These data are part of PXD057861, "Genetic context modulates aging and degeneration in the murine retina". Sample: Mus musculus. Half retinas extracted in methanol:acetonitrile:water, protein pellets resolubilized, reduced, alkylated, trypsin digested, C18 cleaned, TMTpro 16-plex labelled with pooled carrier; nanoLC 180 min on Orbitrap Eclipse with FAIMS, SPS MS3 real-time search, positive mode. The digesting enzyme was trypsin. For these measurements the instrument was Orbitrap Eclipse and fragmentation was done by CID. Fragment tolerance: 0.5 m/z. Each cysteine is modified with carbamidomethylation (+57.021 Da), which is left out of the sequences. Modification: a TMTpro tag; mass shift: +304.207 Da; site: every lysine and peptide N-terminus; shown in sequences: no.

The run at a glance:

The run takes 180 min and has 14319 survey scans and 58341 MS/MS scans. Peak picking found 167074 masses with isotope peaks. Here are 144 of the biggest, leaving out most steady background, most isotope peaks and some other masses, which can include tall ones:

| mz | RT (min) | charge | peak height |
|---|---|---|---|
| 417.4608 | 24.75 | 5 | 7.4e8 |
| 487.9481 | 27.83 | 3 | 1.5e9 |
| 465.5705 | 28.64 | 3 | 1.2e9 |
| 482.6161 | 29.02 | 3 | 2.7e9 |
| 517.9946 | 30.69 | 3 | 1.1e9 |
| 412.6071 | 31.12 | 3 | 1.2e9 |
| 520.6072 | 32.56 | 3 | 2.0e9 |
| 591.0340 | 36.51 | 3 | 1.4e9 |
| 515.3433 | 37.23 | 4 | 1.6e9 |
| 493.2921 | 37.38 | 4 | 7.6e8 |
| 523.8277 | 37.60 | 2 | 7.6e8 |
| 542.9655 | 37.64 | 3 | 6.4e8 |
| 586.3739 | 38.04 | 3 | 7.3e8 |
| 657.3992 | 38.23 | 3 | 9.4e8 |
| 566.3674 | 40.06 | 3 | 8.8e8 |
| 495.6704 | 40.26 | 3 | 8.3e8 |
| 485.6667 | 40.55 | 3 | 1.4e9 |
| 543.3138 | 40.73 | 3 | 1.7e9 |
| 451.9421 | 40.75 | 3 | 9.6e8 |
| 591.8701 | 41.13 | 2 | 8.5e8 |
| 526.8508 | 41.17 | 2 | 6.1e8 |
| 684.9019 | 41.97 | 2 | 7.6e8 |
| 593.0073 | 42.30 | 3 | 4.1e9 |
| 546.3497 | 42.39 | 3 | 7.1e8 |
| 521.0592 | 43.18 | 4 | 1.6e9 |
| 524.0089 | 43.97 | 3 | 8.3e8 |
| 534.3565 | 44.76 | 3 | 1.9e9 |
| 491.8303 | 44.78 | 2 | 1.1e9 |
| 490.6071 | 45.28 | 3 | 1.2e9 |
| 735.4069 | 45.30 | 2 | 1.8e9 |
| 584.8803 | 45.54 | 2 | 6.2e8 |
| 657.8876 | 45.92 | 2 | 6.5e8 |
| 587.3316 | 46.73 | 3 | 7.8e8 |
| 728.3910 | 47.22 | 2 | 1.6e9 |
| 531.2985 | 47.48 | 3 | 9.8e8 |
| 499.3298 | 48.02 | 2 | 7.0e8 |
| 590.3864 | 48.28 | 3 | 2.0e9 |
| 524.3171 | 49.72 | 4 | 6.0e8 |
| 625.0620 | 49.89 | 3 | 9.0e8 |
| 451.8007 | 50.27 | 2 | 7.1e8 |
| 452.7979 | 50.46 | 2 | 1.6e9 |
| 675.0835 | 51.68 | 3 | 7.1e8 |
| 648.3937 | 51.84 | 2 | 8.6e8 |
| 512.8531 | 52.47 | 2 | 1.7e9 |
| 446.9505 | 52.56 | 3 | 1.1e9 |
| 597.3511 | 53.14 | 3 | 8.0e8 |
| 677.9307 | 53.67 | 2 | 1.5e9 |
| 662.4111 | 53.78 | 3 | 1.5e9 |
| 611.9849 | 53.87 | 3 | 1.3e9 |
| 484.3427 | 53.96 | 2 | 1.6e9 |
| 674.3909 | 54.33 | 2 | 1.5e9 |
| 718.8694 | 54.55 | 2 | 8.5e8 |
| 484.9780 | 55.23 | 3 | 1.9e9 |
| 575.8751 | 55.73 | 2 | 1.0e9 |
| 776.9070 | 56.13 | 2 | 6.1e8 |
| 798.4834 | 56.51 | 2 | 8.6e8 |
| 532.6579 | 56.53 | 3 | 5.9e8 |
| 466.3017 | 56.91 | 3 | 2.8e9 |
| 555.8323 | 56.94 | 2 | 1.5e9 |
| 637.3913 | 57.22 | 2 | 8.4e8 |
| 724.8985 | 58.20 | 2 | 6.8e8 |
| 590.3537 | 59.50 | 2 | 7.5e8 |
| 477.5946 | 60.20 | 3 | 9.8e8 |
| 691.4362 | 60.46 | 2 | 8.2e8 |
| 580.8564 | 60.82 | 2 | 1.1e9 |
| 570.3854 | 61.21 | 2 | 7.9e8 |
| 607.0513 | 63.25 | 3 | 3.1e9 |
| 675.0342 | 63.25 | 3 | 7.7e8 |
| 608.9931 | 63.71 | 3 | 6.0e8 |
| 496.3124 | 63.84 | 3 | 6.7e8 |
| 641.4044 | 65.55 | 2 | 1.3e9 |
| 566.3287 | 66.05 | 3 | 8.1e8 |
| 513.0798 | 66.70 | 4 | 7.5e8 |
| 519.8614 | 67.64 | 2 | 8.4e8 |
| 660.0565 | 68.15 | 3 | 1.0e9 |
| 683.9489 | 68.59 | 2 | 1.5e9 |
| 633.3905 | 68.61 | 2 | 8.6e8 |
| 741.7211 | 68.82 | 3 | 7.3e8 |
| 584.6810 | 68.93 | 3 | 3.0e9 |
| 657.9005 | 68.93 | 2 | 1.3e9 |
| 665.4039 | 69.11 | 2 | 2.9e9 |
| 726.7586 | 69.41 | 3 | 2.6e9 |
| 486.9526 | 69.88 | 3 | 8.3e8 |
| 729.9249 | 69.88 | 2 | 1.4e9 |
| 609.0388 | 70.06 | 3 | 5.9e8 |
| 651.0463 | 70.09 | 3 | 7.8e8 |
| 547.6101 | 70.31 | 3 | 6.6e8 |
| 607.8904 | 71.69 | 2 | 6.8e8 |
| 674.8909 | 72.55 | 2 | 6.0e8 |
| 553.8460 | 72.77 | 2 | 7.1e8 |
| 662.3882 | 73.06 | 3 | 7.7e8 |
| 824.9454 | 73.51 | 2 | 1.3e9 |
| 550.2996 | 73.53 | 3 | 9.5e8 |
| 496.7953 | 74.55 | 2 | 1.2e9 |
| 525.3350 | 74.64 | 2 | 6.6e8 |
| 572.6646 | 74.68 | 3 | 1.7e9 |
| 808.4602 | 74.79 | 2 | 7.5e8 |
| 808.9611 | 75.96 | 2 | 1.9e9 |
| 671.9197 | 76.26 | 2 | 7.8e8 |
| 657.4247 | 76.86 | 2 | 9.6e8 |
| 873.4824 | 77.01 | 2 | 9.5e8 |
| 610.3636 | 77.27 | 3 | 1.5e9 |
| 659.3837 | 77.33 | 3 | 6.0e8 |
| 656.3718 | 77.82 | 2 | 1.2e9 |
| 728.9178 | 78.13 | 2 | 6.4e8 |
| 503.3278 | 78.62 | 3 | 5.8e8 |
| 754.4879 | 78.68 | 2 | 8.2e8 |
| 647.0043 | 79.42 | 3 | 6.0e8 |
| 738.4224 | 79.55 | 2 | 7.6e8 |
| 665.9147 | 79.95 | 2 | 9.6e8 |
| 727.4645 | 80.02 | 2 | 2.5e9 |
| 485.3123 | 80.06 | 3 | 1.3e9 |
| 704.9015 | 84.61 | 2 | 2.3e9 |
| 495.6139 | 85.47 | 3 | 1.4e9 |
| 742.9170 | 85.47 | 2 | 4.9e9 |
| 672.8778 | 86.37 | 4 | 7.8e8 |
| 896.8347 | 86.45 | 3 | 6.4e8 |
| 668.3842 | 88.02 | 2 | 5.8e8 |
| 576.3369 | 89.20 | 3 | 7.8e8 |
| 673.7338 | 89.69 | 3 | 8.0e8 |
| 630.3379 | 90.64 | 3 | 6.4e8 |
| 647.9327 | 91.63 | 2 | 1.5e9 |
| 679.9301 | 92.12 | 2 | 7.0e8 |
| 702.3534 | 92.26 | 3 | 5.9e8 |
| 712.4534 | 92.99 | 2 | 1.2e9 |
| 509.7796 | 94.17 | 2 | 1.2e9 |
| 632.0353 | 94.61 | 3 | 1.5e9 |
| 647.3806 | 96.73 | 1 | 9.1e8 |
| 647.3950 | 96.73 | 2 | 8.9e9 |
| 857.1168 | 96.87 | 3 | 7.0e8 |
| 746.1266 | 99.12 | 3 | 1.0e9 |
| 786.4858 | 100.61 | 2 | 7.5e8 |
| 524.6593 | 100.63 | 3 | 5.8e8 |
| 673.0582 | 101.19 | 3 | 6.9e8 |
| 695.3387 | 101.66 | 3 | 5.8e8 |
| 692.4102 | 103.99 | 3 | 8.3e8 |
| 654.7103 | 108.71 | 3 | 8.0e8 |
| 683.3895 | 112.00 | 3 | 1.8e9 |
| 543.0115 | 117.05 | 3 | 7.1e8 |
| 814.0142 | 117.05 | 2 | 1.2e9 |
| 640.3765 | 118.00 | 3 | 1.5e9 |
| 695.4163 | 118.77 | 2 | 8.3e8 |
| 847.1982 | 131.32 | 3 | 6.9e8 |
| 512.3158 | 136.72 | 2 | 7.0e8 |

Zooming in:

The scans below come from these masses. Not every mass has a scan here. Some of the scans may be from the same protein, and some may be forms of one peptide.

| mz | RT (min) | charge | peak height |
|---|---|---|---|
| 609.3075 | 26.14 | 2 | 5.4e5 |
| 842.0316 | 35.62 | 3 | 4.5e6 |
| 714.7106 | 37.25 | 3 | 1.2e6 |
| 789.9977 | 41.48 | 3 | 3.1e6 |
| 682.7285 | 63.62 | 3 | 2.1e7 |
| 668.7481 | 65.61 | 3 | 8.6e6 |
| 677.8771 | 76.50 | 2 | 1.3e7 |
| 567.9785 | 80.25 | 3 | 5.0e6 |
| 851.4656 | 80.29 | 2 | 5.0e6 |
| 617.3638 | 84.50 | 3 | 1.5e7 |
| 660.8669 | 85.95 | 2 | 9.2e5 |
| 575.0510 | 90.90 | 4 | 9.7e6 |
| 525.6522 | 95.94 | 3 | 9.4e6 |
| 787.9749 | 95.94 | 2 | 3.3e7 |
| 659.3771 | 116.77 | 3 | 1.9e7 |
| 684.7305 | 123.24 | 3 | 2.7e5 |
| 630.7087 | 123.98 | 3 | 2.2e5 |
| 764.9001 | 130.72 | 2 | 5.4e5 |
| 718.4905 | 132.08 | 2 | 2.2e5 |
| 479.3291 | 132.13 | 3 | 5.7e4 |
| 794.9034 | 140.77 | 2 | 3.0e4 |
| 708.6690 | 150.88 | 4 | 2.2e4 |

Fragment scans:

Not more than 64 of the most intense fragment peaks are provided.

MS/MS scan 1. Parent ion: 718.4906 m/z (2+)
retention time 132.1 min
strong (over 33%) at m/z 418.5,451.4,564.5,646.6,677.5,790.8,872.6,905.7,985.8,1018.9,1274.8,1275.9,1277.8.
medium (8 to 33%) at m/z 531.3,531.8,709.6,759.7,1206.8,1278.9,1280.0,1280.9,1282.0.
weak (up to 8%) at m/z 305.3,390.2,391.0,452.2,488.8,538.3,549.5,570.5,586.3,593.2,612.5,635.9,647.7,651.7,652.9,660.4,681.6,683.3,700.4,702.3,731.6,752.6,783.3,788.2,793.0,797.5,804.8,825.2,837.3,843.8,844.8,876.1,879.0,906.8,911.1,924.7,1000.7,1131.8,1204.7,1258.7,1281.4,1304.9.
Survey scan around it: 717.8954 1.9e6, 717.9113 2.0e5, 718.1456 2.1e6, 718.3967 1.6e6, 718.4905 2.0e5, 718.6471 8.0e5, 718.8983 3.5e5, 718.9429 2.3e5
Interpreted peaks: 646.6 = b3 | 790.8 = y4 | 872.6 = b5 | 564.5 = y2 | 451.4 = y1 | 985.8 = b6 | 1018.9 = y6 | 677.5 = y3 | 418.5 = b1 | 905.7 = y5 | 759.7 = b4 | 709.6 = precursor-H2O++ | 531.8 = b2 | 906.8 = y5 M+1 | 647.7 = b3 M+1 | 1000.7 = y6-H2O
Possible sequences:
- ILDILLK - fairly confident, 85%
- LIDLLIK - doubtful, 10%
From: Calcium-binding protein 39 (Cab39, Q06138) (or a close relative)

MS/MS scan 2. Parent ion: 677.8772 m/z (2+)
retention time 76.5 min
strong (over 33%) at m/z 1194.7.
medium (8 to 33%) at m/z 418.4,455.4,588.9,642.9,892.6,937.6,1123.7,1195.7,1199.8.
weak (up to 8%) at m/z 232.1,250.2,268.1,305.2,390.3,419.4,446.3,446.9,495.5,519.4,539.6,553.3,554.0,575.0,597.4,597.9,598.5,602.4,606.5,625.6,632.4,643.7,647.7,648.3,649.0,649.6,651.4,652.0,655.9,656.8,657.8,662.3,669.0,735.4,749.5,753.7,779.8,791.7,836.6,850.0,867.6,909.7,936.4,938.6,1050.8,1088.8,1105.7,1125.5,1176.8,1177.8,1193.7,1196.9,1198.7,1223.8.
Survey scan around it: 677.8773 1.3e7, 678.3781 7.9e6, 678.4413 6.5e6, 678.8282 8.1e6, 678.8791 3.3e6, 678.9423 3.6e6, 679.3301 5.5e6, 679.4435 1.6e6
Interpreted peaks: 937.6 = y8 | 588.9 = b8++ | 418.4 = b1 | 892.6 = b5-NH3 | 455.4 = b5++ | 669.0 = precursor-H2O++ | 909.7 = b5 | 836.6 = y7 | 446.3 = y4 | 519.4 = b2 | 1088.8 = b7-NH3 | 749.5 = y6 | 938.6 = y8 M+1 | 606.5 = b3 | 1176.8 = b8 | 753.7 = b4 | 250.2 = y2 | 1105.7 = b7 | 419.4 = b1 M+1
Possible sequences:
- LTSFRPVAC - confident, 99%
From: Beta-crystallin A4 (Cryba4, Q9JJV0)

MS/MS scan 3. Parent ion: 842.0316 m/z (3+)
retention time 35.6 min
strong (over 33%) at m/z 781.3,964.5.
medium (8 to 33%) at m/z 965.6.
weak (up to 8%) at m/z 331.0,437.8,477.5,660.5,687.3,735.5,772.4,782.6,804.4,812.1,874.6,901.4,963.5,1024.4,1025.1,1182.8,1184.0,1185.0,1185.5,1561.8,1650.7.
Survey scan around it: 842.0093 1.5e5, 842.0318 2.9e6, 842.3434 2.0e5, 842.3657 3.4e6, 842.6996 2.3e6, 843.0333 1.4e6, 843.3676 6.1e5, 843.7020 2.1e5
Interpreted peaks: 781.3 = y13++ | 964.5 = b6 | 965.6 = b6 M+1 | 331.0 = y5++ | 437.8 = y7++ | 477.5 = b2 | 660.5 = y5 | 874.6 = y7 | 1650.7 = b12
Possible sequences:
- GDQEDDPGCQEDVDEAERR - fairly confident, 90%
From: Sodium/potassium/calcium exchanger 1 (Slc24a1, Q91WD8)

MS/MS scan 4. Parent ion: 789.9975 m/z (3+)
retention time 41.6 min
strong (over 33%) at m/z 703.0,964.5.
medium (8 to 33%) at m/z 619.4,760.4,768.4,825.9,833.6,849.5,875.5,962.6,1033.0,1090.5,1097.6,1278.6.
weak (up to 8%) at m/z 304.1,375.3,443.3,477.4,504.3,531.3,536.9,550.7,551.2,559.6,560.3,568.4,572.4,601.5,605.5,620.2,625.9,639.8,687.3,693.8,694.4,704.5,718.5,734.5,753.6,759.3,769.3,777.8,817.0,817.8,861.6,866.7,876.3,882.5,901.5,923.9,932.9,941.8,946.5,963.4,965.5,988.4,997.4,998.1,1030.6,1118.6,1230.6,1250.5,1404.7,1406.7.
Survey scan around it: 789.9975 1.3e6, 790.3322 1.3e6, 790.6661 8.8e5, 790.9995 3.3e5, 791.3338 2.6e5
Relative to scan 3, the neutral mass is about 156.10 Da lighter. The peaks in common include that scan's b2 and b6. Moved by the same mass, divided by the ion's charge: scan 3's y5 to 504.3 (y4 here), y7 to 718.5 (y6 here), y13++ to 703.0 (y12++ here).
Interpreted peaks: 703.0 = y12++ | 964.5 = b6 | 619.4 = y5 | 875.5 = b13++ | 768.4 = b11++ | 833.6 = y7 | 760.4 = y13++ | 825.9 = b12++ | 962.6 = y8 | 849.5 = b5 | 1097.6 = b17++ | 1278.6 = b9 | 1090.5 = y9 | 1033.0 = b16++ | 997.4 = b15++ | 375.3 = y3 | 965.5 = b6 M+1 | 963.4 = y8 M+1 | 504.3 = y4 | 718.5 = y6 | 625.9 = y10++ | 605.5 = b3 | 1118.6 = b8 | 932.9 = b14++ | 620.2 = y5 M+1 | 1404.7 = y12 | 817.0 = b12-H2O++ | 1250.5 = y10 | 734.5 = b4 | 1406.7 = b10 | 477.4 = b2
Possible sequences:
- GDQEDDPGCQEDVDEAER - confident, 99%
From: Sodium/potassium/calcium exchanger 1 (Slc24a1, Q91WD8)

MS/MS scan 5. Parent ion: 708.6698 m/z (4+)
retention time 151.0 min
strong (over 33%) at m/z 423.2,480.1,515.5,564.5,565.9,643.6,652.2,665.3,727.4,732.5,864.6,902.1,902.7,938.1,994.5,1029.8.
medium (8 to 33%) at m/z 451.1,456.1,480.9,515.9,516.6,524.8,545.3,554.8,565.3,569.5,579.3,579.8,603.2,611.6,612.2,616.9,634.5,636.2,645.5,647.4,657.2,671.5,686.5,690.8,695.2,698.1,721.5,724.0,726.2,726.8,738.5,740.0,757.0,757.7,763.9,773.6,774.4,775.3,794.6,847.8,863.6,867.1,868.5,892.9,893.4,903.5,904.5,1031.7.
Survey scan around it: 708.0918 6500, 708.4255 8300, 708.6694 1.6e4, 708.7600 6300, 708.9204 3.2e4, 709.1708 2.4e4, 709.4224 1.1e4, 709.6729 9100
Interpreted peaks: 902.1 = y14++ | 732.5 = b4 | 1029.8 = b7 | 994.5 = y16++ | 611.6 = y2 | 726.2 = b11++ | 740.0 = y11++
Possible sequences:
- TLVNLLAPLNPVLSTAALDCK - fairly confident, 90%
From: Large ribosomal subunit protein mL65 (Mrps30, Q9D0G0)

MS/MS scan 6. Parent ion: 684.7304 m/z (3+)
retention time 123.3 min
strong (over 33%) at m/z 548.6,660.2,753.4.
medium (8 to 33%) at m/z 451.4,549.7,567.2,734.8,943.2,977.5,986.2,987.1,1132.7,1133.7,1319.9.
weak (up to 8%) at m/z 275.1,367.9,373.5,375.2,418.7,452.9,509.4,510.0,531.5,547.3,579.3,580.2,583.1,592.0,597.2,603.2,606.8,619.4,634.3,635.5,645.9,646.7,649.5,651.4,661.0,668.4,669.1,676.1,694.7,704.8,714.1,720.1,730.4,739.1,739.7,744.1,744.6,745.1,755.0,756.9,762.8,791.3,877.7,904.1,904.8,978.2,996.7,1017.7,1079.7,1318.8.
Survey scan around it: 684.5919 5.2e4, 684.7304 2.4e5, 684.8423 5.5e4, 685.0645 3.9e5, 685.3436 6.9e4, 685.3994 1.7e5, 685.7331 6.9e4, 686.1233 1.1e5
Interpreted peaks: 548.6 = y2 | 753.4 = b10++ | 660.2 = b9++ | 549.7 = y2 M+1 | 451.4 = y1 | 567.2 = b8++ | 1132.7 = b8 | 1133.7 = b8 M+1 | 367.9 = y3++ | 452.9 = b6++ | 1318.8 = b9 | 1017.7 = b7 | 744.1 = b10-H2O++
Possible sequences:
- IITNSALDWWPK - confident, 99%
From: Neurofibromin (Nf1, Q04690)

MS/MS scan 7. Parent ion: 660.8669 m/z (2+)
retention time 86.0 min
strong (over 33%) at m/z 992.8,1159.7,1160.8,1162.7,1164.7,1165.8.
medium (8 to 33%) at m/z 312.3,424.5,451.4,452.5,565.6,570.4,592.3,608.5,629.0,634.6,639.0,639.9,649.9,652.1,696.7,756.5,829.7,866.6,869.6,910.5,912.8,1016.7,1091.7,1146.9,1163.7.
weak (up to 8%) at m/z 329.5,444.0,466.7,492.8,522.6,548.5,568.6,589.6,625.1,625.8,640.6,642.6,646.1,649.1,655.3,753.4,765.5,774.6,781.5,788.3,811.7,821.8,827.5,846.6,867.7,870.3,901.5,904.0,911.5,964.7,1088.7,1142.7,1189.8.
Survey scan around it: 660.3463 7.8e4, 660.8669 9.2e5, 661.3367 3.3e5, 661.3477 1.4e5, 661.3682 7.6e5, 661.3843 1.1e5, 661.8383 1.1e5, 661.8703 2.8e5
Interpreted peaks: 992.8 = b5 | 869.6 = y7 | 652.1 = precursor-H2O++ | 452.5 = b1 | 829.7 = b4 | 756.5 = y6 | 565.6 = b2 | 312.3 = y3-NH3 | 1146.9 = b7 | 424.5 = a1 | 329.5 = y3 | 811.7 = b4-H2O
Possible sequences:
- FLTYYPGR - confident, 99%
From: Cyclin-dependent kinase 11B (Cdk11b, P24788)

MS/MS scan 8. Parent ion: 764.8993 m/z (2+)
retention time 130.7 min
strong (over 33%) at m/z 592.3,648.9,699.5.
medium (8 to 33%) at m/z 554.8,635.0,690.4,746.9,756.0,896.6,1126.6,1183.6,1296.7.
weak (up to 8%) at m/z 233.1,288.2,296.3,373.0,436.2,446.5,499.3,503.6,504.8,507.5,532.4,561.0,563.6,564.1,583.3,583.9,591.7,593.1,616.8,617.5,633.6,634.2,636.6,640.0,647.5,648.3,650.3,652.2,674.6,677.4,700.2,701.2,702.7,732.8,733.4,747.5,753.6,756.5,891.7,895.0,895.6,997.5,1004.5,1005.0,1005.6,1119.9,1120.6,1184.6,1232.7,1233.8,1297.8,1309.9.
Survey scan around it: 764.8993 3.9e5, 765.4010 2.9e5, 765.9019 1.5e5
Interpreted peaks: 1183.6 = b8 | 1296.7 = b9 | 756.0 = precursor-H2O++ | 896.6 = b5 | 1126.6 = b7 | 997.5 = b6 | 233.1 = y2 | 633.6 = y6 | 747.5 = b4-H2O | 532.4 = y5 | 1184.6 = b8 M+1 | 1297.8 = b9 M+1
Possible sequences:
- MTDIMTEGITI - confident, 99%
From: Syntaxin-binding protein 1 (Stxbp1, O08599)

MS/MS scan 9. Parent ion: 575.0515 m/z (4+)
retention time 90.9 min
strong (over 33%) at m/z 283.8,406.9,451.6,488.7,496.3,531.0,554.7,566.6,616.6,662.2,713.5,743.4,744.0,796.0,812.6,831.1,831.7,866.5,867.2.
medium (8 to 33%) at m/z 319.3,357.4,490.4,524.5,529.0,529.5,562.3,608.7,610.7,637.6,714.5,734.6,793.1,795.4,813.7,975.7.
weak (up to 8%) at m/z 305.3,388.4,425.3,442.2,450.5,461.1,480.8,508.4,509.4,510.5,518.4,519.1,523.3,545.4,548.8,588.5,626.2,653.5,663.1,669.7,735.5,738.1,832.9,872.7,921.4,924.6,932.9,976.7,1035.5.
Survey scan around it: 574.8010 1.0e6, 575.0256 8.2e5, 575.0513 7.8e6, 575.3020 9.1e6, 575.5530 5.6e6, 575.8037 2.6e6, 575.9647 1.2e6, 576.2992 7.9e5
Interpreted peaks: 566.6 = y2 | 831.1 = b12++ | 451.6 = y1 | 662.2 = y9++ | 743.4 = y10++ | 496.3 = y10+++ | 713.5 = b4 | 812.6 = b5 | 866.5 = b13++ or y12++ | 283.8 = y2++ or b3++ | 562.3 = b7++ | 795.4 = b11++ | 734.6 = y10-H2O++ | 319.3 = y3++ | 637.6 = y3 | 524.5 = y7++ | 714.5 = b4 M+1 | 793.1 = y11++ | 813.7 = b5 M+1 | 357.4 = b4++ | 975.7 = b6 | 588.5 = y8++ | 738.1 = b10++ | 669.7 = b9++ | 976.7 = b6 M+1 | 626.2 = b8++
Possible sequences:
- GFGFVYFQSHDAADK - confident, 99%
From: Heterogeneous nuclear ribonucleoprotein A0 (Hnrnpa0, Q9CX86)

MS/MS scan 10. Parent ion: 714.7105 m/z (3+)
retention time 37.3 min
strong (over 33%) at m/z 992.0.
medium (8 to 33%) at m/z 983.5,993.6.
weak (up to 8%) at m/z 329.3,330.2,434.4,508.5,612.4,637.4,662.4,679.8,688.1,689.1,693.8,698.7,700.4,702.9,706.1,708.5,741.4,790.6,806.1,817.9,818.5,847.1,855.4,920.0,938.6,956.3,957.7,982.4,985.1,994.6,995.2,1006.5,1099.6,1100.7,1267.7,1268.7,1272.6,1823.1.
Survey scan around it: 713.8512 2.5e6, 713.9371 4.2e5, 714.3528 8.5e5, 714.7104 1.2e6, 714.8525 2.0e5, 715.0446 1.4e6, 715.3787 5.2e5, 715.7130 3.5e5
Interpreted peaks: 855.4 = y12++ | 508.5 = y2 | 612.4 = y8++ | 741.4 = y10++ | 662.4 = b3 | 938.6 = y6 | 790.6 = b4
Possible sequences:
- EVEQERETEAEGK - fairly confident, 90%
From: Sodium/potassium/calcium exchanger 1 (Slc24a1, Q91WD8)

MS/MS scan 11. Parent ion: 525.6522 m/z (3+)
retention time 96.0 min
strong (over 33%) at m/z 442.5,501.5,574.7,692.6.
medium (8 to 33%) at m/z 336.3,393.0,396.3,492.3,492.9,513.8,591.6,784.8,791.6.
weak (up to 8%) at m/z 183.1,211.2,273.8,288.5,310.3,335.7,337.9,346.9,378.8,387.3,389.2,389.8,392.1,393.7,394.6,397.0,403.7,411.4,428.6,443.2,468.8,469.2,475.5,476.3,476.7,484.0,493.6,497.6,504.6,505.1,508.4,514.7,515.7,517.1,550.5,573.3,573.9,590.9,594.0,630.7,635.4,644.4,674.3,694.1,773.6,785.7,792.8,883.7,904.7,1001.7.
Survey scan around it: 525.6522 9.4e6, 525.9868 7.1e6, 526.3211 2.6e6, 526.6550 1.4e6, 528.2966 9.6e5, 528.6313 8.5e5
Interpreted peaks: 501.5 = y9++ | 574.7 = b3 | 442.5 = b6++ | 692.6 = y6 | 791.6 = y7 | 336.3 = b4++ | 393.0 = b5++ | 784.8 = b5 | 591.6 = y5 | 396.3 = y7++ | 594.0 = b9++ | 883.7 = b6 | 475.5 = b2 | 484.0 = b7-H2O++ | 346.9 = y6++ | 785.7 = b5 M+1 | 1001.7 = y9 | 792.8 = y7 M+1 | 904.7 = y8
Possible sequences:
- LGVPIVTDSTLR - confident, 99%
From: Syntaxin-binding protein 1 (Stxbp1, O08599)

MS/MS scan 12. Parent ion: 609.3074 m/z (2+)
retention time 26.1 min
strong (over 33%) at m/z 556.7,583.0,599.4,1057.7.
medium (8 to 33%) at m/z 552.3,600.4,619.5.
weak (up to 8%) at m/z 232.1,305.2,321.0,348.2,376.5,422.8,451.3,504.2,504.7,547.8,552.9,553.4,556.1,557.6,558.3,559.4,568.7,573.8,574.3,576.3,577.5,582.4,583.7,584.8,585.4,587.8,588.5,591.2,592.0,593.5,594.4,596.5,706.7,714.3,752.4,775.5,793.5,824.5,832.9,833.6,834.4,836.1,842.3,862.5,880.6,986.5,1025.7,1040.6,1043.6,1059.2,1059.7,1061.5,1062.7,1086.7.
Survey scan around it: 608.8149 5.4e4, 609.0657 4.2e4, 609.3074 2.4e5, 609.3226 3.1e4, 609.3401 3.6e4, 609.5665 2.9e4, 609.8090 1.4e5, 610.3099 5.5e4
Interpreted peaks: 599.4 = y5 | 619.5 = b3 | 880.6 = b6 | 862.5 = b6-H2O | 376.5 = b1 | 1043.6 = b7 | 842.3 = y7 | 582.4 = y5-NH3 | 793.5 = b5
Possible sequences:
- AQDSSSYR - confident, 99%
From: LIM and SH3 domain protein 1 (Lasp1, Q61792)

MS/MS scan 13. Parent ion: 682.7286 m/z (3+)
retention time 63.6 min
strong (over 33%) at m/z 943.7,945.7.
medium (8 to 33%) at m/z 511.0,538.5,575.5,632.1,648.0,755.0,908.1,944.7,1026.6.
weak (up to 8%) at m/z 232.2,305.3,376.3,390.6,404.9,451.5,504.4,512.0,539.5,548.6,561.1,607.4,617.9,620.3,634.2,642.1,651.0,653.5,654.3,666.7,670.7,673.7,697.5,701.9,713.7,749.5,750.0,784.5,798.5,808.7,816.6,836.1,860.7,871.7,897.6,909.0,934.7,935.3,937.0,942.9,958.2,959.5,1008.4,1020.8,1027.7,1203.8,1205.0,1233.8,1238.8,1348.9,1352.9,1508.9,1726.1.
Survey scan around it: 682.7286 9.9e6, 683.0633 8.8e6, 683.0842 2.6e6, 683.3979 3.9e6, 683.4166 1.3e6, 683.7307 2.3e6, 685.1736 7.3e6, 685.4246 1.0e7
Interpreted peaks: 511.0 = b4++ | 755.0 = b8++ | 538.5 = y2 | 1026.6 = y6 | 632.1 = b6++ | 575.5 = b5++ | 1238.8 = y8 | 784.5 = y4 | 404.9 = b2++ | 653.5 = y3 | 697.5 = b7++ | 897.6 = y5 | 836.1 = y9++ | 376.3 = b1 | 798.5 = b9++ | 1508.9 = b8 | 451.5 = y1 | 1027.7 = y6 M+1 | 654.3 = y3 M+1 | 539.5 = y2 M+1
Possible sequences:
- AKPDELMDSK - confident, 99%
From: Vesicle-associated membrane protein-associated protein A (Vapa, Q9WV55)

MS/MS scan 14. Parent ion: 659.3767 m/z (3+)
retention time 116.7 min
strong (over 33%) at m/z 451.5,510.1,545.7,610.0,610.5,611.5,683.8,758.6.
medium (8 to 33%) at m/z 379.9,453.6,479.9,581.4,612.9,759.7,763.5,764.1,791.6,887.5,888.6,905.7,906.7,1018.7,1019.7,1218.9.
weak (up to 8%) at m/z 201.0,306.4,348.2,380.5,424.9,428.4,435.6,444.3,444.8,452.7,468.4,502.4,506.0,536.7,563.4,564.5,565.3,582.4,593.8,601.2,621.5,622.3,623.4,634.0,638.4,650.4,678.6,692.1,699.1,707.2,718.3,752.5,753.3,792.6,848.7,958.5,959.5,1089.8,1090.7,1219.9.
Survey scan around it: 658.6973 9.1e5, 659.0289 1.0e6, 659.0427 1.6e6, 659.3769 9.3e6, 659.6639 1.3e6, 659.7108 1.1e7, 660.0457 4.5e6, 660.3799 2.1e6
Interpreted peaks: 545.7 = b8++ | 611.5 = y2 | 510.1 = b7++ | 610.0 = b9++ | 451.5 = y1 | 683.8 = b10++ | 758.6 = y3 | 887.5 = y4 | 905.7 = b6 | 453.6 = b6++ | 1018.7 = b7 | 759.7 = y3 M+1 | 379.9 = y3++ | 791.6 = b4 | 1019.7 = b7 M+1 | 906.7 = b6 M+1 | 479.9 = y5++ | 1218.9 = b9 | 888.6 = y4 M+1 | 763.5 = b11++ | 581.4 = b2 | 1089.8 = b8 | 792.6 = b4 M+1 | 1090.7 = b8 M+1 | 958.5 = y5 | 1219.9 = b9 M+1 | 306.4 = y2++ | 848.7 = b5 | 582.4 = b2 M+1 | 959.5 = y5 M+1 | 468.4 = b1 | 678.6 = b3
Possible sequences:
- YLPIGGLAEFCK - confident, 99%
From: Aspartate aminotransferase, mitochondrial (Got2, P05202)

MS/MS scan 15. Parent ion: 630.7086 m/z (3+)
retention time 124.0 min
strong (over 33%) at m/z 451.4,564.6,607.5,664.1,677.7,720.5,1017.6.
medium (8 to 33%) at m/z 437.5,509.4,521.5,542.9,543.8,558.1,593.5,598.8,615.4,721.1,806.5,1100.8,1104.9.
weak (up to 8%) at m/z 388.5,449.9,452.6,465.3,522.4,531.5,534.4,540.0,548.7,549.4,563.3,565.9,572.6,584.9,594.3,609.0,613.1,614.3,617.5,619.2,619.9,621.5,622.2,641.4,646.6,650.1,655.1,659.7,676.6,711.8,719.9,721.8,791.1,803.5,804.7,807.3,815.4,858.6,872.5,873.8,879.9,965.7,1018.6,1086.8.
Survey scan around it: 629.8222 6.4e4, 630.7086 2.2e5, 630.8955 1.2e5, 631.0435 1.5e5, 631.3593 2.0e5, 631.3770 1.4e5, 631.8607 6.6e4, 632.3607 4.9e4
Interpreted peaks: 607.5 = b7++ | 664.1 = b8++ | 564.6 = y2 | 451.4 = y1 | 720.5 = b9++ | 677.7 = y3 | 1017.6 = b5 | 806.5 = b3 | 437.5 = y5++ | 542.9 = y7++ | 558.1 = b6++ | 509.4 = b5++ | 1018.6 = b5 M+1 | 873.8 = y5 | 807.3 = b3 M+1
Possible sequences:
- WEWPNPVLLK - confident, 99%
From: Poly(A) polymerase alpha (Papola, Q61183) (or a close relative)

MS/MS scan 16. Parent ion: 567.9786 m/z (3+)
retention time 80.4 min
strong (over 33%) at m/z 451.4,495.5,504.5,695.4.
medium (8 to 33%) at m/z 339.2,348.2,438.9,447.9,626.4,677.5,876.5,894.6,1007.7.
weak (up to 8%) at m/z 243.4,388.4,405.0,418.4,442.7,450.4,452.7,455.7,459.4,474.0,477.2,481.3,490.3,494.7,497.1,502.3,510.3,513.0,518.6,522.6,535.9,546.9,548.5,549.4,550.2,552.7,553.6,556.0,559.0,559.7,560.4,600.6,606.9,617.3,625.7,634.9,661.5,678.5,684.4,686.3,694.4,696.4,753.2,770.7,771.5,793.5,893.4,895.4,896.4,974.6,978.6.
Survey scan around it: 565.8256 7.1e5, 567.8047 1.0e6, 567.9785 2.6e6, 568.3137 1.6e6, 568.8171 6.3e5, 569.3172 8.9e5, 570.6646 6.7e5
Interpreted peaks: 495.5 = b6-H2O++ | 504.5 = b6++ | 695.4 = y3 | 451.4 = y1 | 894.6 = b5 | 447.9 = b5++ | 626.4 = b8++ | 876.5 = b5-H2O | 1007.7 = b6 | 348.2 = y3++ | 438.9 = b5-H2O++ | 677.5 = y3-H2O | 696.4 = y3 M+1 | 405.0 = y4++ | 548.5 = y2-H2O | 793.5 = b4 | 418.4 = b1
Possible sequences:
- IMEDTIEDK - confident, 99%
From: Syntaxin-binding protein 1 (Stxbp1, O08599)

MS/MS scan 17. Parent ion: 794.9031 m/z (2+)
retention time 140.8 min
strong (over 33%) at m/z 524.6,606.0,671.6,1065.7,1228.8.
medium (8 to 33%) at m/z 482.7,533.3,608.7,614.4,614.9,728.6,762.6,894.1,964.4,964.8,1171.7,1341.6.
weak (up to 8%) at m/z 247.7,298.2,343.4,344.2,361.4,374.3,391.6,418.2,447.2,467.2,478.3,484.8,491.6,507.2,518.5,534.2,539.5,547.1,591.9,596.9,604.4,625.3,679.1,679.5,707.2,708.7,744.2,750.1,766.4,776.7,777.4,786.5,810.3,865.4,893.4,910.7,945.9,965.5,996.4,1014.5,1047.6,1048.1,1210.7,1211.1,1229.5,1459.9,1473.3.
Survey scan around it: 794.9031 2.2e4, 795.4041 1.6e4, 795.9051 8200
Interpreted peaks: 524.6 = y4 | 1228.8 = b8 | 1065.7 = b7 | 1171.7 = y10 | 1341.6 = b9 | 964.8 = b6 | 762.6 = b4 | 361.4 = y3 | 1047.6 = b7-H2O | 679.5 = y6-NH3 | 418.2 = b1 | 625.3 = y5 | 344.2 = y3-NH3 | 343.4 = y3-H2O | 1210.7 = b8-H2O
Possible sequences:
- IASWMATYLND - confident, 99%
From: Bcl-2-like protein 1 (Bcl2l1, Q64373)

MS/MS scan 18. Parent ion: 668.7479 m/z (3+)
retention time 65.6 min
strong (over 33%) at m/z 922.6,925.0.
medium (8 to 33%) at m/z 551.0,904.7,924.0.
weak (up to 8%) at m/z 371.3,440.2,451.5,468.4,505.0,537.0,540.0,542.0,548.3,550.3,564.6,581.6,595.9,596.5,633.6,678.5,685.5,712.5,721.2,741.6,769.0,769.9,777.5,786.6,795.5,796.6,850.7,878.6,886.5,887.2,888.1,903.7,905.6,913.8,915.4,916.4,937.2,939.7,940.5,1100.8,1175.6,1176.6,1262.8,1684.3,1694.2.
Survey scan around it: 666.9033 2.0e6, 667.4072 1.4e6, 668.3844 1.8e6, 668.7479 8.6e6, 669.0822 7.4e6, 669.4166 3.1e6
Interpreted peaks: 551.0 = b4++ | 904.7 = y5 | 777.5 = b8++ | 721.2 = b7++ | 468.4 = b1 | 451.5 = y1 | 581.6 = b2 | 1100.8 = b4 | 905.6 = y5 M+1
Possible sequences:
- YISKPENLK - confident, 99%
From: Calcium-binding protein 39 (Cab39, Q06138) (or a close relative)

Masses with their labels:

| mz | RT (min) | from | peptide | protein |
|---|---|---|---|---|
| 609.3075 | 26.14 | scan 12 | AQDSSSYR | Lasp1 |
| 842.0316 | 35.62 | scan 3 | GDQEDDPGCQEDVDEAERR | Slc24a1 |
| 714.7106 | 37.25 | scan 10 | EVEQERETEAEGK | Slc24a1 |
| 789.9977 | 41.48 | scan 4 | GDQEDDPGCQEDVDEAER | Slc24a1 |
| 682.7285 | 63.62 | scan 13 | AKPDELMDSK | Vapa |
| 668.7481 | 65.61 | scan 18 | YISKPENLK | Cab39 (or a close relative) |
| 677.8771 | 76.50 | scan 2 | LTSFRPVAC | Cryba4 |
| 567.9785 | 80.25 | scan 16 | IMEDTIEDK | Stxbp1 |
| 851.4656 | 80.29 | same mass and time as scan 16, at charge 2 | IMEDTIEDK | Stxbp1 |
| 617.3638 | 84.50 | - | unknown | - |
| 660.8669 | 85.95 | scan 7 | FLTYYPGR | Cdk11b |
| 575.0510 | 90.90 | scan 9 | GFGFVYFQSHDAADK | Hnrnpa0 |
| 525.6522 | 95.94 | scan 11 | LGVPIVTDSTLR | Stxbp1 |
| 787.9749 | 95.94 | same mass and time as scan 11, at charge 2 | LGVPIVTDSTLR | Stxbp1 |
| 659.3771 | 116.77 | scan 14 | YLPIGGLAEFCK | Got2 |
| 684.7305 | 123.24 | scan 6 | IITNSALDWWPK | Nf1 |
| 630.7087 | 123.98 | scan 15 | WEWPNPVLLK | Papola (or a close relative) |
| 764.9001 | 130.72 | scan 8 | MTDIMTEGITI | Stxbp1 |
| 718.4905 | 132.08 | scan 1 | ILDILLK | Cab39 (or a close relative) |
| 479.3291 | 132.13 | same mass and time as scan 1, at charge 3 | ILDILLK | Cab39 (or a close relative) |
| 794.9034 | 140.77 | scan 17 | IASWMATYLND | Bcl2l1 |
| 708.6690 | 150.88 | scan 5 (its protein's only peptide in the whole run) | TLVNLLAPLNPVLSTAALDCK | Mrps30 (rests on one peptide) |

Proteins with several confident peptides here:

- Scans 1 and 18: 2 peptides of Calcium-binding protein 39 (Cab39, Q06138). These scans cover residues 249-257 and 291-297 of its 341 residues. Each could also come from a close relative.
- Scans 3, 4 and 10: 3 peptides of Sodium/potassium/calcium exchanger 1 (Slc24a1, Q91WD8). These scans cover residues 701-719 and 837-849 of its 1130 residues.
- Scans 8, 11 and 16: 3 peptides of Syntaxin-binding protein 1 (Stxbp1, O08599). These scans cover residues 47-57, 446-457 and 485-493 of its 594 residues.